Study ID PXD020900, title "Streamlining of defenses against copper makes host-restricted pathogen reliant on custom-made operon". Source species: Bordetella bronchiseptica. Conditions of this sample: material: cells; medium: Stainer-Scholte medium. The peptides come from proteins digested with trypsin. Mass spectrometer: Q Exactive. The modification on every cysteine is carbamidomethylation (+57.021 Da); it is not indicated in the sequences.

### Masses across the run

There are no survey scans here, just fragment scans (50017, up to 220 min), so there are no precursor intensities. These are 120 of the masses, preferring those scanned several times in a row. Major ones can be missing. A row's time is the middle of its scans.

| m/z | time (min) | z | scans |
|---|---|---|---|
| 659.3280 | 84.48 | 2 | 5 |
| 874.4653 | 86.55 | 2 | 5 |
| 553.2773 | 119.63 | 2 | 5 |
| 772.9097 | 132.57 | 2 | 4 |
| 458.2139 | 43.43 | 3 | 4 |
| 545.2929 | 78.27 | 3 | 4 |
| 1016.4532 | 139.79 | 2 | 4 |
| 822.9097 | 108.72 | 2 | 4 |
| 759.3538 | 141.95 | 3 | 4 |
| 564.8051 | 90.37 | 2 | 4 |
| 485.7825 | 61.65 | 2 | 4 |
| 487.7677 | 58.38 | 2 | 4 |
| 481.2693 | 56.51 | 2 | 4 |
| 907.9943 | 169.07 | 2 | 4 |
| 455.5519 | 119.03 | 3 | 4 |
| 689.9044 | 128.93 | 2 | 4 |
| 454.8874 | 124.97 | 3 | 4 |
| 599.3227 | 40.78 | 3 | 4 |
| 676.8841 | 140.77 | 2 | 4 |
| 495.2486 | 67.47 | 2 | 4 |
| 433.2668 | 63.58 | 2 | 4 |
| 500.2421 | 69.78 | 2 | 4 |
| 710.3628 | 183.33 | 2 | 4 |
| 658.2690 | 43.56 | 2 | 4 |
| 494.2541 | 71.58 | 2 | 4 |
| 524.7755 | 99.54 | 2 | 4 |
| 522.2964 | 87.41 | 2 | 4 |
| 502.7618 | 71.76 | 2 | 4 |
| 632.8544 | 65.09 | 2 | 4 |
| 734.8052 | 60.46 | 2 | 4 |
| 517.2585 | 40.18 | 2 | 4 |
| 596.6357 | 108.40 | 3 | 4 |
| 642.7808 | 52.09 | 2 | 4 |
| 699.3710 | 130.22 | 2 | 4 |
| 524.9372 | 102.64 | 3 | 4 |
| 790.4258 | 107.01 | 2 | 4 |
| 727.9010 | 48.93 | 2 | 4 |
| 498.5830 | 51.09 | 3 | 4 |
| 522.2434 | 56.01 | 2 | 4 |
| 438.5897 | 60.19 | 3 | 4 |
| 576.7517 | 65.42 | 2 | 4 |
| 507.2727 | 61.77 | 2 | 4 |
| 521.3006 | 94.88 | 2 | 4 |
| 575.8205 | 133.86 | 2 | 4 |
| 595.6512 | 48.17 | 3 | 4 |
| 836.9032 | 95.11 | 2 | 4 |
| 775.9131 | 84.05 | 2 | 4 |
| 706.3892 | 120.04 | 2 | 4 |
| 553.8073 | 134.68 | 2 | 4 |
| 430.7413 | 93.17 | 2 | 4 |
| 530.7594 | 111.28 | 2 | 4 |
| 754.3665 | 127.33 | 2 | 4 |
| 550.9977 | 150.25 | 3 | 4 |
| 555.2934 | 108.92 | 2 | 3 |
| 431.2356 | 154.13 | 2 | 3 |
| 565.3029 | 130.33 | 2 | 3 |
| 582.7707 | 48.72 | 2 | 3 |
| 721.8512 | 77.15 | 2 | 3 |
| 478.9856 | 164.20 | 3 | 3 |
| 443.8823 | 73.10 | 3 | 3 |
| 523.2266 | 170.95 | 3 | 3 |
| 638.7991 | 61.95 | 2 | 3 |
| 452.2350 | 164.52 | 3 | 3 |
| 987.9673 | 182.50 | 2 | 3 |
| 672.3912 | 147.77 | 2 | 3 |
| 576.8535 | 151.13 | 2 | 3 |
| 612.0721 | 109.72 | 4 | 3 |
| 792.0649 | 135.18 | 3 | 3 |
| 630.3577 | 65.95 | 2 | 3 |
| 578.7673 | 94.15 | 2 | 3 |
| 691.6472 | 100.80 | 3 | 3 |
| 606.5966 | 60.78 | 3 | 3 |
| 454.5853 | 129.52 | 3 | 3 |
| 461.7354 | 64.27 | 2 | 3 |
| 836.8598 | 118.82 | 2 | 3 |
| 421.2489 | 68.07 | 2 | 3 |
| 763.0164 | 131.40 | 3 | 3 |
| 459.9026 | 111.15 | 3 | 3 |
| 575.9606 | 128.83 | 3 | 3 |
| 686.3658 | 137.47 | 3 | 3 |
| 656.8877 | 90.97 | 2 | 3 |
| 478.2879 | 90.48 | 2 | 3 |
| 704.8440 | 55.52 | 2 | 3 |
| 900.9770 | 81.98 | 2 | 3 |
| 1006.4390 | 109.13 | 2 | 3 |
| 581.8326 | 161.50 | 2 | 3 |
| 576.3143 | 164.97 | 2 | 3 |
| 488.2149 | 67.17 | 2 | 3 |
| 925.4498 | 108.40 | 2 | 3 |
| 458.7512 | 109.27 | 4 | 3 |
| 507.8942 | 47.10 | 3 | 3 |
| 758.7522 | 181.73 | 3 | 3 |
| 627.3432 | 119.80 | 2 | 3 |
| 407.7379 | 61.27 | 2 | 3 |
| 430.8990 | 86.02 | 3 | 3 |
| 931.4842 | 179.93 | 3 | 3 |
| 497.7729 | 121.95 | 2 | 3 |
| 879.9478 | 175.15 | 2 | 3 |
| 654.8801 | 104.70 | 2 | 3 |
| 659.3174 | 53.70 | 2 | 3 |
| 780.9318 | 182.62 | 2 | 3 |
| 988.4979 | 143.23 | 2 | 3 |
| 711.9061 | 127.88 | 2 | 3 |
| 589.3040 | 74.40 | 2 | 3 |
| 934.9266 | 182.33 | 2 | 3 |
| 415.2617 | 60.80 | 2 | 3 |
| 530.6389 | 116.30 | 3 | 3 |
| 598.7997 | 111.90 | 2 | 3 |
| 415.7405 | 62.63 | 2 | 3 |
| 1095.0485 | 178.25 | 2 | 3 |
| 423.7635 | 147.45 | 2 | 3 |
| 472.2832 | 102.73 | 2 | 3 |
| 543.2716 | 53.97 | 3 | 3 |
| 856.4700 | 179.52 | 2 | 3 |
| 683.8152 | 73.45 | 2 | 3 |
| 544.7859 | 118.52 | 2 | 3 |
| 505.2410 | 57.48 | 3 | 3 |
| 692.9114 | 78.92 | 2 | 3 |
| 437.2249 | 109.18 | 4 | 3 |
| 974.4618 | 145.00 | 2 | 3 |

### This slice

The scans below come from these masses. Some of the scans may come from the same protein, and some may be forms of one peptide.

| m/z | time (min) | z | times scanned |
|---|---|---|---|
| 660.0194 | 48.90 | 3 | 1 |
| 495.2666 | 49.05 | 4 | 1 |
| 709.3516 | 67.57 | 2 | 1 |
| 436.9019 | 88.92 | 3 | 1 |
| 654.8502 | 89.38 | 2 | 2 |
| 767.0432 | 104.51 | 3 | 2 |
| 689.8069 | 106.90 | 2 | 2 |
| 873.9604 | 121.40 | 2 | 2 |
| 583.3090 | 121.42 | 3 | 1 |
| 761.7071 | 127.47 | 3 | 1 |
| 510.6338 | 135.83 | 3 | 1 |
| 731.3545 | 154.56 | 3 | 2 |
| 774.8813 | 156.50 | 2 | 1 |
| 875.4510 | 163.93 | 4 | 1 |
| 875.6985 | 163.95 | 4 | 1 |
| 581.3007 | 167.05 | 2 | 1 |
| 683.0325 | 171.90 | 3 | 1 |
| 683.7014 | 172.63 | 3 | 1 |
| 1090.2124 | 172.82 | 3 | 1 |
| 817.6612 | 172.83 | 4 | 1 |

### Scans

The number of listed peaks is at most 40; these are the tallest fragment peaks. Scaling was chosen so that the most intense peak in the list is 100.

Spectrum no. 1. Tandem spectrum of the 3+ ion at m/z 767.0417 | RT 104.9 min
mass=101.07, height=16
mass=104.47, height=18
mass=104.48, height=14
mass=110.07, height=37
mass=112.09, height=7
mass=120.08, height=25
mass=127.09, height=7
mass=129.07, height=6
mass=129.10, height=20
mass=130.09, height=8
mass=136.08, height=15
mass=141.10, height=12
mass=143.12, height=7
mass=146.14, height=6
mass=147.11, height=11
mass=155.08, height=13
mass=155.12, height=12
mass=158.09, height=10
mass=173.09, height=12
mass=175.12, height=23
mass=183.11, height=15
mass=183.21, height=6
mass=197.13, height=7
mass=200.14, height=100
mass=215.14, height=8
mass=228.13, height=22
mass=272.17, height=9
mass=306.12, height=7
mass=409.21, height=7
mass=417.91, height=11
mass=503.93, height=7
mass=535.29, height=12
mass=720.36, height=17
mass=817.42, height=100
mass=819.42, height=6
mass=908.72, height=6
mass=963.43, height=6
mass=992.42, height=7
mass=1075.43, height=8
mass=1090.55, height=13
Identified fragments: y1 +R 175.12 | y5 535.29 | y7 +GQ 720.36 | y8 +P 817.42 | y8++ 409.21 | y11 +SSV 1090.55 | b2 +NI 228.13 | y1-NH3 158.09 | a2 200.14 | int PG-CO 127.09 | int PG 155.08 | int VP 197.13 | immonium Q 101.07 | immonium H 110.07 | immonium R-NH3 112.09
Potential peptides:
1. NIQDM[Oxidation]GGHVQLSSVPGQGTTTR, 90%

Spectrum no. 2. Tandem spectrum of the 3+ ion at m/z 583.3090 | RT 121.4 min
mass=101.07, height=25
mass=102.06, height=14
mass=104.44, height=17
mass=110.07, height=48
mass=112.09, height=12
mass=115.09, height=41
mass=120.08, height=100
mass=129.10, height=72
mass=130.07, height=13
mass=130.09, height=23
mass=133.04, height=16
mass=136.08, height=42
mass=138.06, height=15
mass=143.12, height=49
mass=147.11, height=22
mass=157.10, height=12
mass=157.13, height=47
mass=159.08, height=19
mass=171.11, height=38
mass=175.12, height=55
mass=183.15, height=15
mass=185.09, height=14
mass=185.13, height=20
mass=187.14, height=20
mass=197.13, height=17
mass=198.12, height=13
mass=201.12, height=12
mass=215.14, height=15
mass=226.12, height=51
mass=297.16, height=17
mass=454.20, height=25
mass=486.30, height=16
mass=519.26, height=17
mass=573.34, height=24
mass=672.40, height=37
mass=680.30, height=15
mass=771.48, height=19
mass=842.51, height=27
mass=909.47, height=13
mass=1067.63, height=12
Identified fragments: y1 +R 175.12 | y4 +PIT 486.30 | y5 +S 573.34 | y6 +V 672.40 | y7 +V 771.48 | y8 +A 842.51 | y10 +PQ 1067.63 | b2 +PQ 226.12 | b4 +NN 454.20 | b6 +PE 680.30 | a2 198.12 | int PQA 297.16 | immonium Q 101.07 | immonium E 102.06 | immonium R-NH3 112.09
Potential peptides:
1. PQNNPEPQAVVSPITR as its M+1 isotope, 99%

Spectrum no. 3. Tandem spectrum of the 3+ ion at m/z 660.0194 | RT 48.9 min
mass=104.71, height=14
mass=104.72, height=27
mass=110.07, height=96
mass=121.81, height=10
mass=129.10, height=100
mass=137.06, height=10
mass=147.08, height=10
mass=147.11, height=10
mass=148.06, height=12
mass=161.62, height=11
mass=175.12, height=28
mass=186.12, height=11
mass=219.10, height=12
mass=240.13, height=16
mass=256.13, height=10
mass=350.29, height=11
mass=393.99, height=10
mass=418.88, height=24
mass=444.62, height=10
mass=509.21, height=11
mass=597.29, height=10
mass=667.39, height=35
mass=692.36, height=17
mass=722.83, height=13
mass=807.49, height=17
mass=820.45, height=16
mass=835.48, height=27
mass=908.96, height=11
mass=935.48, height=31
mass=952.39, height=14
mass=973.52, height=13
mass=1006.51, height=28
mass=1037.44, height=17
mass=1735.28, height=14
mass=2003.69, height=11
Identified fragments: y1 +R 175.12 | y6 692.36 | y7 +K 820.45 | y8 +D 935.48 | y9 +A 1006.51 | b7 667.39 | b9 +PA 835.48 | a9 807.49 | int APA 240.13 | immonium H 110.07
Potential peptides:
1. AARPSIAPAHADKESTSIR, 90%

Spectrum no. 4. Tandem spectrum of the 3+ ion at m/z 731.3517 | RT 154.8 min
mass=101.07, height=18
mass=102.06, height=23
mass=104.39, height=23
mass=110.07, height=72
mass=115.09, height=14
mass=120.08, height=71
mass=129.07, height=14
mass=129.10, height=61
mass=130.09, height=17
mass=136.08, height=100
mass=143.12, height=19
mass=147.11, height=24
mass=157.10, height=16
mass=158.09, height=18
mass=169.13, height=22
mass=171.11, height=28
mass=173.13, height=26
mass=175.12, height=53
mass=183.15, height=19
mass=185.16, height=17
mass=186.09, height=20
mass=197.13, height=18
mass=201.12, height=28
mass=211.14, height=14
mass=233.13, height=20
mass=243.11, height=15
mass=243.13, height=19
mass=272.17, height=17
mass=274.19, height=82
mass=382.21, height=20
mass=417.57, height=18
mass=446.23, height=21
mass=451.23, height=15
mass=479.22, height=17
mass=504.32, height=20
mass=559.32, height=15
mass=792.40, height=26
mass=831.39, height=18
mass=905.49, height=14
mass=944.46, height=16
Identified fragments: y1 +R 175.12 | y2 +V 274.19 | y4 +GD 446.23 | y5 +L 559.32 | b8 831.39 | b9 +L 944.46 | y1-NH3 158.09 | immonium Q 101.07 | immonium E 102.06
Potential peptides:
1. VSDKDAQSLLEEM[Oxidation]GNLGDVR, 75%

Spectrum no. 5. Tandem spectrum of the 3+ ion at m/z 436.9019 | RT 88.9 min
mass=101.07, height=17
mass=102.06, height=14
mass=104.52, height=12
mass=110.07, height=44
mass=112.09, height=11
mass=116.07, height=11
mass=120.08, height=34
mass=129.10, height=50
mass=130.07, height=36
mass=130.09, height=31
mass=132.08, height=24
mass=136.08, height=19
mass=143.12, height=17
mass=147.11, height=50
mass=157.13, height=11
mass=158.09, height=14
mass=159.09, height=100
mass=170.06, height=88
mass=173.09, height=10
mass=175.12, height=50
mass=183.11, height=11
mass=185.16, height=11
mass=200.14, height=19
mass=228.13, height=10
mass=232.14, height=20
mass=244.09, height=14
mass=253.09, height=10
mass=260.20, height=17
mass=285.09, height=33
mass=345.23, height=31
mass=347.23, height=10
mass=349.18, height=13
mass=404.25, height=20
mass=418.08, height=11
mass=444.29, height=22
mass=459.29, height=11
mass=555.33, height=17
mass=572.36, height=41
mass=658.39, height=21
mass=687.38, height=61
Identified fragments: y1 +K 147.11 | y2 +L 260.20 | y3 +S 347.23 | y4 +G 404.25 | y1-H2O 129.10 | y1-NH3 130.09 | immonium H 110.07
Potential peptides:
1. APHDGSLNIGSLK, 90%

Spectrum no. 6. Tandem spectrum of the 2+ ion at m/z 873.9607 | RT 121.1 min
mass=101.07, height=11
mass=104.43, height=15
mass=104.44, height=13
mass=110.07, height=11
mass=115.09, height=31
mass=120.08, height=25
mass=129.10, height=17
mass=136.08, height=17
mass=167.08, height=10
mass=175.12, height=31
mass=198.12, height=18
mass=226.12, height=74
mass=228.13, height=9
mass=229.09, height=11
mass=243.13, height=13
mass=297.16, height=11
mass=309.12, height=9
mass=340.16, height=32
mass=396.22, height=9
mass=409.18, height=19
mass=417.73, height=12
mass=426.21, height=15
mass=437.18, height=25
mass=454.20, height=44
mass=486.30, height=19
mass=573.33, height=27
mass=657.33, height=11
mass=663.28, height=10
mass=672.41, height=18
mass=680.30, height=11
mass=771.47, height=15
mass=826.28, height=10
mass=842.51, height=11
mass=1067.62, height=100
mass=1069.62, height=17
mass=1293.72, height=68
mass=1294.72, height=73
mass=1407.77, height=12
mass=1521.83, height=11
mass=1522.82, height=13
Identified fragments: y1 +R 175.12 | y4 +PIT 486.30 | y5 +S 573.33 | y6 +V 672.41 | y7 +V 771.47 | y8 +A 842.51 | y10 +PQ 1067.62 | y12 +PE 1293.72 | y13 +N 1407.77 | b2 +PQ 226.12 | b3 +N 340.16 | b4 +N 454.20 | b6 +PE 680.30 | b4-NH3 437.18 | b6-NH3 663.28 | a2 198.12 | a4 426.21 | int NN 229.09 | int PQA 297.16 | int PQAV 396.22 | immonium Q 101.07 | y12 M+1 1294.72
Potential peptides:
1. PQNNPEPQAVVSPITR, 99%

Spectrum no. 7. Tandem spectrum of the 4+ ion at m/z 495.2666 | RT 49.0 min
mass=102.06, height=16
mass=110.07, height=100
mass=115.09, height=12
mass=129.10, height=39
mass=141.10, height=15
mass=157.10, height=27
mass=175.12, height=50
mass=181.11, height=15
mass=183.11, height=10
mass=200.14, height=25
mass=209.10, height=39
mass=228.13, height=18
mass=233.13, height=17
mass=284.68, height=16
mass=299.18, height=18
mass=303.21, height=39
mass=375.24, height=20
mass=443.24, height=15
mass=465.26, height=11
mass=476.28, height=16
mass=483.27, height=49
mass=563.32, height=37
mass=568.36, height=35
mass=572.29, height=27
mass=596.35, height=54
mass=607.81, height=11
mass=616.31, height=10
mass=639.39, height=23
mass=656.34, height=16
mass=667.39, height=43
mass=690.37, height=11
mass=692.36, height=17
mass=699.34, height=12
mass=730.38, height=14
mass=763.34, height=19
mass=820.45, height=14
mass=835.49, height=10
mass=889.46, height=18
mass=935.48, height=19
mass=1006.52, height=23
Same neutral mass as scan 3, at another charge and at about the same time. Shared peaks include that scan's b7, b9, y1, y6, y7, y8 and y9.
Identified fragments: y1 +R 175.12 | y3 +SI 375.24 | y4 +T 476.28 | y5 +S 563.32 | y6 +E 692.36 | y7 +K 820.45 | y8 +D 935.48 | y9 +A 1006.52 | y10++ +H 572.29 | y11++ +A 607.81 | y12++ +P 656.34 | b3 +AAR 299.18 | b5 +PS 483.27 | b6 +I 596.35 | b7 +A 667.39 | b9 +PA 835.49 | b5-H2O 465.26 | b5-H2O++ 233.13 | a2 115.09 | a6 568.36 | a7 639.39 | int AH-CO 181.11 | int AH 209.10 | immonium E 102.06 | immonium H 110.07
Potential peptides:
1. AARPSIAPAHADKESTSIR, 99%

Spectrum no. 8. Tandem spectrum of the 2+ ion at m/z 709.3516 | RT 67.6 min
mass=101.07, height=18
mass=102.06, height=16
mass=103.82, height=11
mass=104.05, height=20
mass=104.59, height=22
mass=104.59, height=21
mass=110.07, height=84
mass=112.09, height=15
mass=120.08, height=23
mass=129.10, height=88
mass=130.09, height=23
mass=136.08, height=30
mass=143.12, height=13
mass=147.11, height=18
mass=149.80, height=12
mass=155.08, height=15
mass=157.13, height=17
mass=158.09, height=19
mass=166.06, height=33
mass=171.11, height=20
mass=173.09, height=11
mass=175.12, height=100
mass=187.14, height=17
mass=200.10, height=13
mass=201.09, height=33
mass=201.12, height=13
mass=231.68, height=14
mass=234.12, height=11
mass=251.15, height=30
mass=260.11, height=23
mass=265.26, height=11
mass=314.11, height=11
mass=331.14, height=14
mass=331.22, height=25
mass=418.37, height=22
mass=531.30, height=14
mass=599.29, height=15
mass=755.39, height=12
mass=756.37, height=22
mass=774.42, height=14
Identified fragments: none
Potential peptides: unknown

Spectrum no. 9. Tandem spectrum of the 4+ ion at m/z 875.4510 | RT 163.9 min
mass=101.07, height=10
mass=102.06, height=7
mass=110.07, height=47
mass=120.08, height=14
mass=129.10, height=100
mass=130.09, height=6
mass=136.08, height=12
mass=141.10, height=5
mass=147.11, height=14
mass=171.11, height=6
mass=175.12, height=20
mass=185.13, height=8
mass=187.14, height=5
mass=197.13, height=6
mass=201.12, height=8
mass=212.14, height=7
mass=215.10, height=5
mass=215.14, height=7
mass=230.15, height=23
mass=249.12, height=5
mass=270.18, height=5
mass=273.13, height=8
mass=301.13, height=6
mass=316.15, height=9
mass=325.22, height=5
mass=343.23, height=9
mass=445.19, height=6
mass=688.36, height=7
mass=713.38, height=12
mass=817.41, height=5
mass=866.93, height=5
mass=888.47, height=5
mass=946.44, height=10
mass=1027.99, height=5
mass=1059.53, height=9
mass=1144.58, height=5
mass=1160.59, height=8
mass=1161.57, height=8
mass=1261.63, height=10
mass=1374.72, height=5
Identified fragments: y1 +K 147.11 | y6 688.36 | y7 +E 817.41 | y8 +E 946.44 | y9 +L 1059.53 | y10 +T 1160.59 | y11 +T 1261.63 | y12 +L 1374.72 | y19++ 1027.99 | b2 +TK 230.15 | b3 +L 343.23 | b10 1144.58 | y1-H2O 129.10 | y1-NH3 130.09 | b2-H2O 212.14 | b3-H2O 325.22 | b13-NH3++ 713.38 | int AV 171.11 | int AL 185.13 | int LT-CO 187.14 | int LT-H2O 197.13 | int LS 201.12 | int LT 215.14 | int LSD 316.15 | immonium Q 101.07 | immonium E 102.06 | immonium H 110.07
Potential peptides:
1. TKLSDIELDEAVKPSNSHSALTTLEENGQEIK as its M+2 isotope, 90%

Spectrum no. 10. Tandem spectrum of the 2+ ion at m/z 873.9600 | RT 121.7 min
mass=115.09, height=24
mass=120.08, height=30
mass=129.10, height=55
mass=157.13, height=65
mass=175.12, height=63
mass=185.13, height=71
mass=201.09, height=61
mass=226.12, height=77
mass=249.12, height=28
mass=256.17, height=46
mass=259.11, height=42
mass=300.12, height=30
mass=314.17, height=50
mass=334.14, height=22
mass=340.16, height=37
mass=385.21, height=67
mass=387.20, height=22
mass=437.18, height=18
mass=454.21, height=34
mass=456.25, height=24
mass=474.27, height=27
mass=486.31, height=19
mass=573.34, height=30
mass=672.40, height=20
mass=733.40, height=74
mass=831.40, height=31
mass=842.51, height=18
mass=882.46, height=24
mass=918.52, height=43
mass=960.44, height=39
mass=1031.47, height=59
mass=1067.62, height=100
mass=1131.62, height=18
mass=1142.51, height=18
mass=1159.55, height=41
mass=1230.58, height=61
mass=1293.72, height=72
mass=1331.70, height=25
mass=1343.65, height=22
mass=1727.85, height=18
The same precursor as scan 6. The peaks in common include that scan's b4, y1, y4, y5, y6, y8, y10 and y12.
Identified fragments: y1 +R 175.12 | y4 +PIT 486.31 | y5 +S 573.34 | y6 +V 672.40 | y8 +AV 842.51 | y10 +PQ 1067.62 | y12 +PE 1293.72 | b2 +PQ 226.12 | b3 +N 340.16 | b4 +N 454.21 | b4-NH3 437.18
Potential peptides:
1. PQNNPEPQAVVSPITR, 99%

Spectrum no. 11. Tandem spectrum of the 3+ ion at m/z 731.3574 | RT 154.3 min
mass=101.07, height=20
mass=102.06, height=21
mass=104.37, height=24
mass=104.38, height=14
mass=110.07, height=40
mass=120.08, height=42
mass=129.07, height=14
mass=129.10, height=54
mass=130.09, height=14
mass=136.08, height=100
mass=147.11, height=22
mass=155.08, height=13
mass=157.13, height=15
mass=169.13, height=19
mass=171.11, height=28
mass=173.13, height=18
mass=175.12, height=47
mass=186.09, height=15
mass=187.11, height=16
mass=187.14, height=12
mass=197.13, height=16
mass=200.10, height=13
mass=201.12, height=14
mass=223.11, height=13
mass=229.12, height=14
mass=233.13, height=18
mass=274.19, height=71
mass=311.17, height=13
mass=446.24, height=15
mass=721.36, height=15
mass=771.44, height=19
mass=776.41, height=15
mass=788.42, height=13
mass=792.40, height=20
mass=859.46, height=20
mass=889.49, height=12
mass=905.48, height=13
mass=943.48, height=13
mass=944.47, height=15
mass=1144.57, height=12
Identified fragments: y1 +R 175.12 | y2 +V 274.19 | y4 +GD 446.24 | b2 +VS 187.11 | b9 944.47 | immonium Q 101.07 | immonium E 102.06
Potential peptides:
1. VSDKDAQSLLEEM[Oxidation]GNLGDVR, 80%

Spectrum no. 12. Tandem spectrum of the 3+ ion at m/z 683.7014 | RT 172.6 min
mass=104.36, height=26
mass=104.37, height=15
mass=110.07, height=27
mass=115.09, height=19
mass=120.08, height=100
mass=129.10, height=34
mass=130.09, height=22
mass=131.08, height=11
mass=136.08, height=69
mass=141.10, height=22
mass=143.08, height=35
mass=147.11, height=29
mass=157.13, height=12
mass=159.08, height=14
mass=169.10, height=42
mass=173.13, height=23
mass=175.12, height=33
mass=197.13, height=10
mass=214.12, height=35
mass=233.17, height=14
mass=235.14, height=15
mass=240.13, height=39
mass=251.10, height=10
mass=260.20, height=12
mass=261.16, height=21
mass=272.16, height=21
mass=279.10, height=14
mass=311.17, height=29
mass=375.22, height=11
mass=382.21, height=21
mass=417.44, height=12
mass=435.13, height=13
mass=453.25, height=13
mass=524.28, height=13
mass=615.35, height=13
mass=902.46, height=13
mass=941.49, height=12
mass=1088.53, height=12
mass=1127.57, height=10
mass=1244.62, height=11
Identified fragments: y1 +R 175.12 | y8 902.46 | y10 +AD 1088.53 | y12 +VG 1244.62 | b2 +SA 159.08 | b3 +I 272.16 | a2 131.08 | immonium F 120.08
Potential peptides:
1. SAIFLVATVGADNEAADKVR as its M+2 isotope, 80%

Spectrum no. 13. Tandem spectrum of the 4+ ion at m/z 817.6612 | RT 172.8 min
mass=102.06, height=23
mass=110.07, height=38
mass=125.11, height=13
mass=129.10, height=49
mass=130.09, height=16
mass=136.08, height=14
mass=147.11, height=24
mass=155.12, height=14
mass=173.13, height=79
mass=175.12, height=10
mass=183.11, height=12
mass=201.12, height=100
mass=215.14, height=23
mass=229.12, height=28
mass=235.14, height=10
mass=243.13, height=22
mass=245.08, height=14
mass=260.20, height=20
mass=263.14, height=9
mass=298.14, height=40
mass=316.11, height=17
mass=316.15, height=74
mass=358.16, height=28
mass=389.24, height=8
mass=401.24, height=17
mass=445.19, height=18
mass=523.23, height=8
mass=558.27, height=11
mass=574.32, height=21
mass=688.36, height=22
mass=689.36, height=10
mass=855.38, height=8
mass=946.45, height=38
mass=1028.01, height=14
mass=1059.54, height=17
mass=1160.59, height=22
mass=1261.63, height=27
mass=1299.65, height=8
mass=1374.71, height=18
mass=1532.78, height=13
Identified fragments: y1 +K 147.11 | y2 +I 260.20 | y3 +E 389.24 | y5 +GQ 574.32 | y6 +N 688.36 | y8 +EE 946.45 | y9 +L 1059.54 | y10 +T 1160.59 | y11 +T 1261.63 | y12 +L 1374.71 | y14 +SA 1532.78 | y19++ 1028.01 | b2 +LS 201.12 | b3 +D 316.15 | y1-H2O 129.10 | y1-NH3 130.09 | b2-H2O 183.11 | b3-H2O 298.14 | a2 173.13 | int LT 215.14 | int DI 229.12 | int IE 243.13 | int DE 245.08 | int DEA 316.11 | int DIE 358.16 | int SDIE 445.19 | int PSNSH 523.23 | immonium E 102.06 | immonium H 110.07
Potential peptides:
1. LSDIELDEAVKPSNSHSALTTLEENGQEIK, 99%

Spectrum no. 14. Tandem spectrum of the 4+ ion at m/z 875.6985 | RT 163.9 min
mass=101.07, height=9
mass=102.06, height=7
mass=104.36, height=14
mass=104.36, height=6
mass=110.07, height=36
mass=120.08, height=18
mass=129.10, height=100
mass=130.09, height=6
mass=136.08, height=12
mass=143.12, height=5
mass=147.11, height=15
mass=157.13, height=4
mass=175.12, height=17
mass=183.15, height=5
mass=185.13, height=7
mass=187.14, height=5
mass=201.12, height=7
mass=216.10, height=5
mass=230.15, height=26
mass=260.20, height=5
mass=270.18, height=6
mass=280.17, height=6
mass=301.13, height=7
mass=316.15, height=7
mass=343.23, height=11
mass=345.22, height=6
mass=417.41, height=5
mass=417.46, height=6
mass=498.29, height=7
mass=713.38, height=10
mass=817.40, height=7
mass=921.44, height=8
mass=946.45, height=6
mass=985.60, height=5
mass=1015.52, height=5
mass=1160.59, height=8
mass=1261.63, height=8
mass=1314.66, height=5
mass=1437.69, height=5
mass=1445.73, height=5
Identified fragments: y1 +K 147.11 | y2 +I 260.20 | y7 817.40 | y8 +E 946.45 | y10 +TL 1160.59 | y11 +T 1261.63 | y13 +AL 1445.73 | b2 +TK 230.15 | b3 +L 343.23 | b9 1015.52 | b12 +EAV 1314.66 | y1-H2O 129.10 | y1-NH3 130.09 | b13-NH3++ 713.38 | int LSD 316.15 | immonium Q 101.07 | immonium E 102.06 | immonium H 110.07
Potential peptides:
1. TKLSDIELDEAVKPSNSHSALTTLEENGQEIK as its M+3 isotope, 85%
2. TKLSDIELDEAVKPSN[Deamidated]SHSALTTLEENGQEIK as its M+2 isotope, 5%
The 1 Da shift has two readings: isotope or deamidation.

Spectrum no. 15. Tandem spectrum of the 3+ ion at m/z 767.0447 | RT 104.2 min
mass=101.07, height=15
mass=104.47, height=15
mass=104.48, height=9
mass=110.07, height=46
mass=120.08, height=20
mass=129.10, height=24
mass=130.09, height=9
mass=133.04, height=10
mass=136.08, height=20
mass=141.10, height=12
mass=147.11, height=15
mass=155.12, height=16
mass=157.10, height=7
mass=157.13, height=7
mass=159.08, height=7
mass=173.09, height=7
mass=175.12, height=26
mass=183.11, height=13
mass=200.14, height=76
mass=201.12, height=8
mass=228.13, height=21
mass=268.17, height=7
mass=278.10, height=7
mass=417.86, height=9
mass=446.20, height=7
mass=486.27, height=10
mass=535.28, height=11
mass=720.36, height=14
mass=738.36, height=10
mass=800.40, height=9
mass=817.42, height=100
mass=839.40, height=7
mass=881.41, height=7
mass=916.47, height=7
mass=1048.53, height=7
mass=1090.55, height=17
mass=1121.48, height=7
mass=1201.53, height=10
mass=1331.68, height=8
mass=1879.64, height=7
Same precursor as scan 1. Recurring here: that scan's b2, y1, y5, y7, y8 and y11.
Identified fragments: y1 +R 175.12 | y5 535.28 | y7 +GQ 720.36 | y8 +P 817.42 | y9 +V 916.47 | y11 +SS 1090.55 | y13 +QL 1331.68 | b2 +NI 228.13 | y8-NH3 800.40 | a2 200.14 | int GT 159.08 | int LS-H2O 183.11 | int LS 201.12 | immonium Q 101.07 | immonium H 110.07
Potential peptides:
1. NIQDM[Oxidation]GGHVQLSSVPGQGTTTR, 90%

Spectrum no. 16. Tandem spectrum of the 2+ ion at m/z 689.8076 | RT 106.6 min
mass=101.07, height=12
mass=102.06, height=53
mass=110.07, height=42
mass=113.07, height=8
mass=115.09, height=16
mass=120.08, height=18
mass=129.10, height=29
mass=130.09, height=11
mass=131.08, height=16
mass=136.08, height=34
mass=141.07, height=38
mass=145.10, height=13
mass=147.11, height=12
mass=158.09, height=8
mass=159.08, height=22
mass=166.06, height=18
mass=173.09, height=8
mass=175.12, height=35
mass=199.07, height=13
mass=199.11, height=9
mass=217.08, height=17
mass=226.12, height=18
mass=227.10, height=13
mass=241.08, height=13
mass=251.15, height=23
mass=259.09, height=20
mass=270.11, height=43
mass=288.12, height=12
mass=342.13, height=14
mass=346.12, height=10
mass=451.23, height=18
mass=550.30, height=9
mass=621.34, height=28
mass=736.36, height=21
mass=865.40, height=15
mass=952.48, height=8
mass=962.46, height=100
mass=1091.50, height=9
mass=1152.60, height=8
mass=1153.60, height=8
Identified fragments: y1 +R 175.12 | y3 +FE 451.23 | y4 +V 550.30 | y5 +A 621.34 | y6 +D 736.36 | y7 +E 865.40 | y8 +P 962.46 | y9 +E 1091.50 | b2 +AS 159.08 | b3 +E 288.12 | y1-NH3 158.09 | b2-H2O 141.07 | b3-H2O 270.11 | a2 131.08 | int SE-H2O 199.07 | int EP-CO 199.11 | int SE 217.08 | int EP 227.10 | int EE-H2O 241.08 | int EE 259.09 | int PED 342.13 | int SEE 346.12 | immonium E 102.06 | immonium F 120.08
Potential peptides:
1. ASEEPEDAVFER, 99%

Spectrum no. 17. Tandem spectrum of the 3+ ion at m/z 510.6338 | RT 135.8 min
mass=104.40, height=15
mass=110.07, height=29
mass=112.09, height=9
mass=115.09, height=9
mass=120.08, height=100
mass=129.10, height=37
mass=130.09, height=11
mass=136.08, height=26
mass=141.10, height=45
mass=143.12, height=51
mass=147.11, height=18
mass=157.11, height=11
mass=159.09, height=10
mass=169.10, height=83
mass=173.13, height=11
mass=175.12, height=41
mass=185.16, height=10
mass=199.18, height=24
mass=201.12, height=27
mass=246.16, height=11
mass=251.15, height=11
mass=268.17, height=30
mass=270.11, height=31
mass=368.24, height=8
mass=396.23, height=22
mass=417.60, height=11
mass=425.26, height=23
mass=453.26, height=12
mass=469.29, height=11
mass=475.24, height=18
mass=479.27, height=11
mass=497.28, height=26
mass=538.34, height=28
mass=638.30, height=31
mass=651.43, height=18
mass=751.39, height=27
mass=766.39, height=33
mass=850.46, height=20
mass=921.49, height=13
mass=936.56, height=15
Identified fragments: y1 +R 175.12 | y3 +HI 425.26 | y4 +L 538.34 | y5 +L 651.43 | y8 +GDL 936.56 | b4 396.23 | b5 +T 497.28 | b8 +PGD 766.39 | y1-H2O 157.11 | b5-H2O 479.27 | a4 368.24 | a5 469.29 | int PGD 270.11 | immonium H 110.07 | immonium R-NH3 112.09
Potential peptides:
1. RAPATPGDLLLHIR, 99%

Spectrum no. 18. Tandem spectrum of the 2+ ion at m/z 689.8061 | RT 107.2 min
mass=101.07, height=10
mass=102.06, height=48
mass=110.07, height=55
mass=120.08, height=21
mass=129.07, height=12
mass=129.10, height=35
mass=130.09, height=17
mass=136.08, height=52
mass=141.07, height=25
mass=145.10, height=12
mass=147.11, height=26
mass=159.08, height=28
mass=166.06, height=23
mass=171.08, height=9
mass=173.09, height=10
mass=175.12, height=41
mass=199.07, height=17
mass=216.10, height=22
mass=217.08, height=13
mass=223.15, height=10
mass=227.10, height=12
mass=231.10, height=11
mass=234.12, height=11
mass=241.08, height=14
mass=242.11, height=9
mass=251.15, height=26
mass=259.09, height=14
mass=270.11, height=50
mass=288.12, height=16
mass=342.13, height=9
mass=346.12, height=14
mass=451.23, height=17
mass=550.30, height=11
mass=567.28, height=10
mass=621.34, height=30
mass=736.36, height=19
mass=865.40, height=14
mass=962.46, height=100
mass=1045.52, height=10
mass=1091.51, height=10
The same precursor as scan 16. Shared peaks include that scan's y1, y3, y4, y5, y6, y7, y8 and y9.
Identified fragments: y1 +R 175.12 | y3 +FE 451.23 | y4 +V 550.30 | y5 +A 621.34 | y6 +D 736.36 | y7 +E 865.40 | y8 +P 962.46 | y9 +E 1091.51 | b2 +AS 159.08 | b3 +E 288.12 | b2-H2O 141.07 | b3-H2O 270.11 | int SE-H2O 199.07 | int SE 217.08 | int EP 227.10 | int EE-CO 231.10 | int EE-H2O 241.08 | int EE 259.09 | int PED 342.13 | int SEE 346.12 | immonium E 102.06 | immonium F 120.08
Potential peptides:
1. ASEEPEDAVFER, 99%

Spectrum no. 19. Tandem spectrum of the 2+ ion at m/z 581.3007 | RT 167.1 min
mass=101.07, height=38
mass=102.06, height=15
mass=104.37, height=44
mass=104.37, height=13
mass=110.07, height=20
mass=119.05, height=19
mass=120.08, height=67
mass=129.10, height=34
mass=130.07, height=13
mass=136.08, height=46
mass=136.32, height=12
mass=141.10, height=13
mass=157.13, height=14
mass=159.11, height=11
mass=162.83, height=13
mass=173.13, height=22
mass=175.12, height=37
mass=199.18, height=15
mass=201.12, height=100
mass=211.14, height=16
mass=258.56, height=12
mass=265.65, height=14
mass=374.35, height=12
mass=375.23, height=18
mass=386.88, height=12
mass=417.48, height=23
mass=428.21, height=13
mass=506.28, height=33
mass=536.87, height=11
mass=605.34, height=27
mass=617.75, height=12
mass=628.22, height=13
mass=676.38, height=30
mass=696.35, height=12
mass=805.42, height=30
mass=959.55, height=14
Identified fragments: y1 +R 175.12 | y3 +SI 375.23 | y4 +M 506.28 | y5 +V 605.34 | y6 +A 676.38 | y7 +E 805.42 | a2 201.12 | immonium Q 101.07 | immonium E 102.06
Potential peptides:
1. DLQEAVMSIR, 99%

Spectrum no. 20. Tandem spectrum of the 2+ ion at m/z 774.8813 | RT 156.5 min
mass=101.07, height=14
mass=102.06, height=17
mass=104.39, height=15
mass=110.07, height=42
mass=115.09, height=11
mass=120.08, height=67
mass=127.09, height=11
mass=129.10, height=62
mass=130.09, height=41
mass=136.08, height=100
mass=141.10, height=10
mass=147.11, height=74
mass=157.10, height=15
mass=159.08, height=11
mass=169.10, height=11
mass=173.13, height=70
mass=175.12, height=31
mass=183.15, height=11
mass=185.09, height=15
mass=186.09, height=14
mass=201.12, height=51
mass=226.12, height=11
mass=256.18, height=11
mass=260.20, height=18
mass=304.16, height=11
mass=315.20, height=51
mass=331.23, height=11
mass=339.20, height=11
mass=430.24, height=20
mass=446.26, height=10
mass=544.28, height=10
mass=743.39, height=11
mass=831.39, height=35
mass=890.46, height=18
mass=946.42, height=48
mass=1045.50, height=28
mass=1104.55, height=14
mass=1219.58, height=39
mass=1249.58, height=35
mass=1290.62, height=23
Identified fragments: y1 +R 175.12 | y4 +PTG 430.24 | y5 +N 544.28 | y8 +GTE 831.39 | y9 +D 946.42 | y10 +V 1045.50 | y12 +GF 1249.58 | b2 +SL 201.12 | b4-H2O 339.20 | a2 173.13 | int VGF 304.16 | immonium E 102.06 | immonium F 120.08
Potential peptides:
1. SLVGFVDGTENPTGR, 90%
Likely interfering peptide: RVPAMSTFVDDALK/2 at m/z 775.41, with y1 147.11 | b2 256.18 | y2 260.20 | y3 331.23 | y4 446.26 | b7 743.39 | b8 890.46 | b10 1104.55 | b11 1219.58 | b12 1290.62

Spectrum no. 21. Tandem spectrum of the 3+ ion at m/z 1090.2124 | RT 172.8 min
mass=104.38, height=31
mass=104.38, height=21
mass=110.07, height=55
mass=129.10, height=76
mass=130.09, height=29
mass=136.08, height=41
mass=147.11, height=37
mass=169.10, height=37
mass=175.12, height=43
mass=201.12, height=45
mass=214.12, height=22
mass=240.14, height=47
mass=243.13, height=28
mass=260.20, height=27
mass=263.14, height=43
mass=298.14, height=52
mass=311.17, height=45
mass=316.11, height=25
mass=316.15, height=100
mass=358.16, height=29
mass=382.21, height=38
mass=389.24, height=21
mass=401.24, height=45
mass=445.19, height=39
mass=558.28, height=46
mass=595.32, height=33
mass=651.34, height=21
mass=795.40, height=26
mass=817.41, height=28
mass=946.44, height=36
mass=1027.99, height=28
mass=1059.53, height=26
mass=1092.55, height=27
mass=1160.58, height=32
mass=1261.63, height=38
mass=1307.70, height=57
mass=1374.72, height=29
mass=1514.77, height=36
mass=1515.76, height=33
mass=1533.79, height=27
Identified fragments: y1 +K 147.11 | y2 +I 260.20 | y3 +E 389.24 | y7 817.41 | y8 +E 946.44 | y9 +L 1059.53 | y10 +T 1160.58 | y11 +T 1261.63 | y12 +L 1374.72 | y19++ 1027.99 | b2 +LS 201.12 | b3 +D 316.15 | b5 +IE 558.28 | y1-H2O 129.10 | y1-NH3 130.09 | y14-H2O 1514.77 | y14-NH3 1515.76 | b3-H2O 298.14 | int IE 243.13 | int DEA 316.11 | int DIE 358.16 | int SDIE 445.19 | immonium H 110.07
Potential peptides:
1. LSDIELDEAVKPSNSHSALTTLEENGQEIK as its M+1 isotope, 80%
2. LSDIELDEAVKPSN[Deamidated]SHSALTTLEENGQEIK, 5%
The 1 Da shift has two readings: isotope or deamidation.

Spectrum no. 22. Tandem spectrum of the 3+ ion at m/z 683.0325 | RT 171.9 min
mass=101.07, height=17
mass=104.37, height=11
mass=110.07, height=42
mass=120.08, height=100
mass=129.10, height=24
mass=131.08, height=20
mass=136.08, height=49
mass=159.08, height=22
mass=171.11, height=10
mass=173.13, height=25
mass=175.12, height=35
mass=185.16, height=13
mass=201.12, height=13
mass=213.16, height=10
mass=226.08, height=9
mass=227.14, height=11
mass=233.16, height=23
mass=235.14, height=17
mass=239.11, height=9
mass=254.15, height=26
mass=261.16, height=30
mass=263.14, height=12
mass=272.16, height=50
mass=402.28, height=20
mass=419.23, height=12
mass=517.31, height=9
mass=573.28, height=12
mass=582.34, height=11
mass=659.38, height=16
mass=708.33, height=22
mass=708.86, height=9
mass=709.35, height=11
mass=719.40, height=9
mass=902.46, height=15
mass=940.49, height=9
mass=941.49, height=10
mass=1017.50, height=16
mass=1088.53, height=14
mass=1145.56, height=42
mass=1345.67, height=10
Identified fragments: y1 +R 175.12 | y3 +KV 402.28 | y4 +D 517.31 | y6 +AA 659.38 | y8 +NE 902.46 | y9 +D 1017.50 | y10 +A 1088.53 | y11 +G 1145.56 | y11++ 573.28 | y13 +TV 1345.67 | y14++ +A 708.86 | b2 +SA 159.08 | b3 +I 272.16 | b4 +F 419.23 | b3-H2O 254.15 | a2 131.08 | int VA 171.11 | int TV-CO 173.13 | int LV-CO 185.16 | int TV 201.12 | int LV 213.16 | int IF-CO 233.16 | int IF 261.16 | immonium F 120.08
Potential peptides:
1. SAIFLVATVGADNEAADKVR, 99%

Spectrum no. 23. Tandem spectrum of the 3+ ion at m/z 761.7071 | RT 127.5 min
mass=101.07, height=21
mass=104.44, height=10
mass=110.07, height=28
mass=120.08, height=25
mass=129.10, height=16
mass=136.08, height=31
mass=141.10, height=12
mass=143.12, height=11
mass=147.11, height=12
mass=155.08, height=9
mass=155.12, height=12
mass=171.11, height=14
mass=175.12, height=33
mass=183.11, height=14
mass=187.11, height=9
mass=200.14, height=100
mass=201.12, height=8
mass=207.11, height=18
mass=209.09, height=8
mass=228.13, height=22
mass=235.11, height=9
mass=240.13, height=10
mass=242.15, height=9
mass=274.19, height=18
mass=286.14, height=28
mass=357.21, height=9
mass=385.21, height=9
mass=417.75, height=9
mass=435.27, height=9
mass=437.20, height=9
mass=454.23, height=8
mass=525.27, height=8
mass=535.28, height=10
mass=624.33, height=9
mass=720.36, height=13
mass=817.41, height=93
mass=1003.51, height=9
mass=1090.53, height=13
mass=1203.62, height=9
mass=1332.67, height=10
Compared with scan 1, the neutral mass is about 16.00 Da lighter. The peaks in common include scan 1's b2, y1, y5, y7, y8 and y11.
Identified fragments: y1 +R 175.12 | y5 535.28 | y7 +GQ 720.36 | y8 +P 817.41 | y10 +SV 1003.51 | y11 +S 1090.53 | y12 +L 1203.62 | b2 +NI 228.13 | a2 200.14 | int PG 155.08 | int LS-H2O 183.11 | int SV 187.11 | int LS 201.12 | int IQ 242.15 | immonium Q 101.07 | immonium H 110.07
Potential peptides:
1. NIQDMGGHVQLSSVPGQGTTTR, 90%

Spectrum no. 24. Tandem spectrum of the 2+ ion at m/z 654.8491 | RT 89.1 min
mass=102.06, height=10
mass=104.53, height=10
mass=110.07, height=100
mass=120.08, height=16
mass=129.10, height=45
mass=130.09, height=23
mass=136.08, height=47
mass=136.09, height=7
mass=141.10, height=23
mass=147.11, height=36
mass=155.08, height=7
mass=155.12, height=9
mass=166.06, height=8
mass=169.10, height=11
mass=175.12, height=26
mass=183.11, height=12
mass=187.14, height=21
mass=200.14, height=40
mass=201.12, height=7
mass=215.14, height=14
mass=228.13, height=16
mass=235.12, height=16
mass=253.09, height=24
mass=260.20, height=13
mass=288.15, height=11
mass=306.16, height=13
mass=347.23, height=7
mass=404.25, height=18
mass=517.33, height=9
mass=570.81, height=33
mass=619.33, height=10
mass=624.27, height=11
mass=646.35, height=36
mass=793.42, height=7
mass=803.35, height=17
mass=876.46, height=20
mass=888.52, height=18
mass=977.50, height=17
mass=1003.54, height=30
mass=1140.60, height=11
Same neutral mass as scan 5, at another charge and at about the same time. Recurring here: scan 5's y1, y2, y3 and y4.
Identified fragments: y1 +K 147.11 | y2 +L 260.20 | y3 +S 347.23 | y4 +G 404.25 | y5 +I 517.33 | y9 888.52 | y10 +D 1003.54 | y11 +H 1140.60 | y11++ 570.81 | y12++ +P 619.33 | b2 +AP 169.10 | b3 +H 306.16 | y1-H2O 129.10 | y1-NH3 130.09 | b3-H2O 288.15 | a2 141.10 | int SL-H2O 183.11 | int LN-CO 200.14 | int SL 201.12 | int LN 228.13 | int PH 235.12 | int HD 253.09 | immonium H 110.07
Potential peptides:
1. APHDGSLNIGSLK, 99%

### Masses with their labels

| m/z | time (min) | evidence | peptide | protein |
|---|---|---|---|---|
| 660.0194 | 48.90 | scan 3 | AARPSIAPAHADKESTSIR | cheA |
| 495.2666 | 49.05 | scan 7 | AARPSIAPAHADKESTSIR | cheA |
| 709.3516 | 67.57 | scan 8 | not assigned | - |
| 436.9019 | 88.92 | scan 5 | APHDGSLNIGSLK | Peroxidase (A0A0H3LMA6) |
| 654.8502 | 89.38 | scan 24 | APHDGSLNIGSLK | Peroxidase (A0A0H3LMA6) |
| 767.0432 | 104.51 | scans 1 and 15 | NIQDM[Oxidation]GGHVQLSSVPGQGTTTR | cheA |
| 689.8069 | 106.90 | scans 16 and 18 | ASEEPEDAVFER | cheA |
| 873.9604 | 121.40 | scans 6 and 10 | PQNNPEPQAVVSPITR | Peroxidase (A0A0H3LMA6) |
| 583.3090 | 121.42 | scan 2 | PQNNPEPQAVVSPITR as its M+1 isotope | Peroxidase (A0A0H3LMA6) |
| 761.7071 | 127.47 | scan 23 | NIQDMGGHVQLSSVPGQGTTTR | cheA |
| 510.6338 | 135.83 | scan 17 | RAPATPGDLLLHIR | Peroxidase (A0A0H3LMA6) |
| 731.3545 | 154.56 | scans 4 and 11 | VSDKDAQSLLEEM[Oxidation]GNLGDVR (uncertain) | cheA, if the peptide is right |
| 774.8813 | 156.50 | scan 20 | SLVGFVDGTENPTGR | Peroxidase (A0A0H3LMA6) |
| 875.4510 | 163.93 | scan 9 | TKLSDIELDEAVKPSNSHSALTTLEENGQEIK as its M+2 isotope | Peroxidase (A0A0H3LMA6) |
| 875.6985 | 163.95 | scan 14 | TKLSDIELDEAVKPSNSHSALTTLEENGQEIK as its M+3 isotope | Peroxidase (A0A0H3LMA6) |
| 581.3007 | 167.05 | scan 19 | DLQEAVMSIR | cheA |
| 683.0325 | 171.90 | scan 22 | SAIFLVATVGADNEAADKVR | Peroxidase (A0A0H3LMA6) |
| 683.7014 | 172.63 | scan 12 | SAIFLVATVGADNEAADKVR as its M+2 isotope (uncertain) | Peroxidase (A0A0H3LMA6), if the peptide is right |
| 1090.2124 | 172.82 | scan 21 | LSDIELDEAVKPSNSHSALTTLEENGQEIK as its M+1 isotope (uncertain) | Peroxidase (A0A0H3LMA6) |
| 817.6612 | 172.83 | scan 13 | LSDIELDEAVKPSNSHSALTTLEENGQEIK | Peroxidase (A0A0H3LMA6) |

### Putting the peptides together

- Scans 1, 3, 7, 15, 16, 18, 19 and 23: 4 peptides of Chemotaxis protein CheA (cheA, A0ABR4REV2). These scans cover residues 110-121, 276-294, 345-354 and 510-531 of its 685 residues. Scans 4 and 11 may belong here too.
- Scans 2, 5, 6, 9, 10, 13, 14, 17, 20, 21, 22 and 24: 7 peptides of Peroxidase (BB2478, A0A0H3LMA6). These scans cover residues 2-37, 94-107, 145-159, 207-238 and 331-343 of its 348 residues. Scan 12 may belong here too.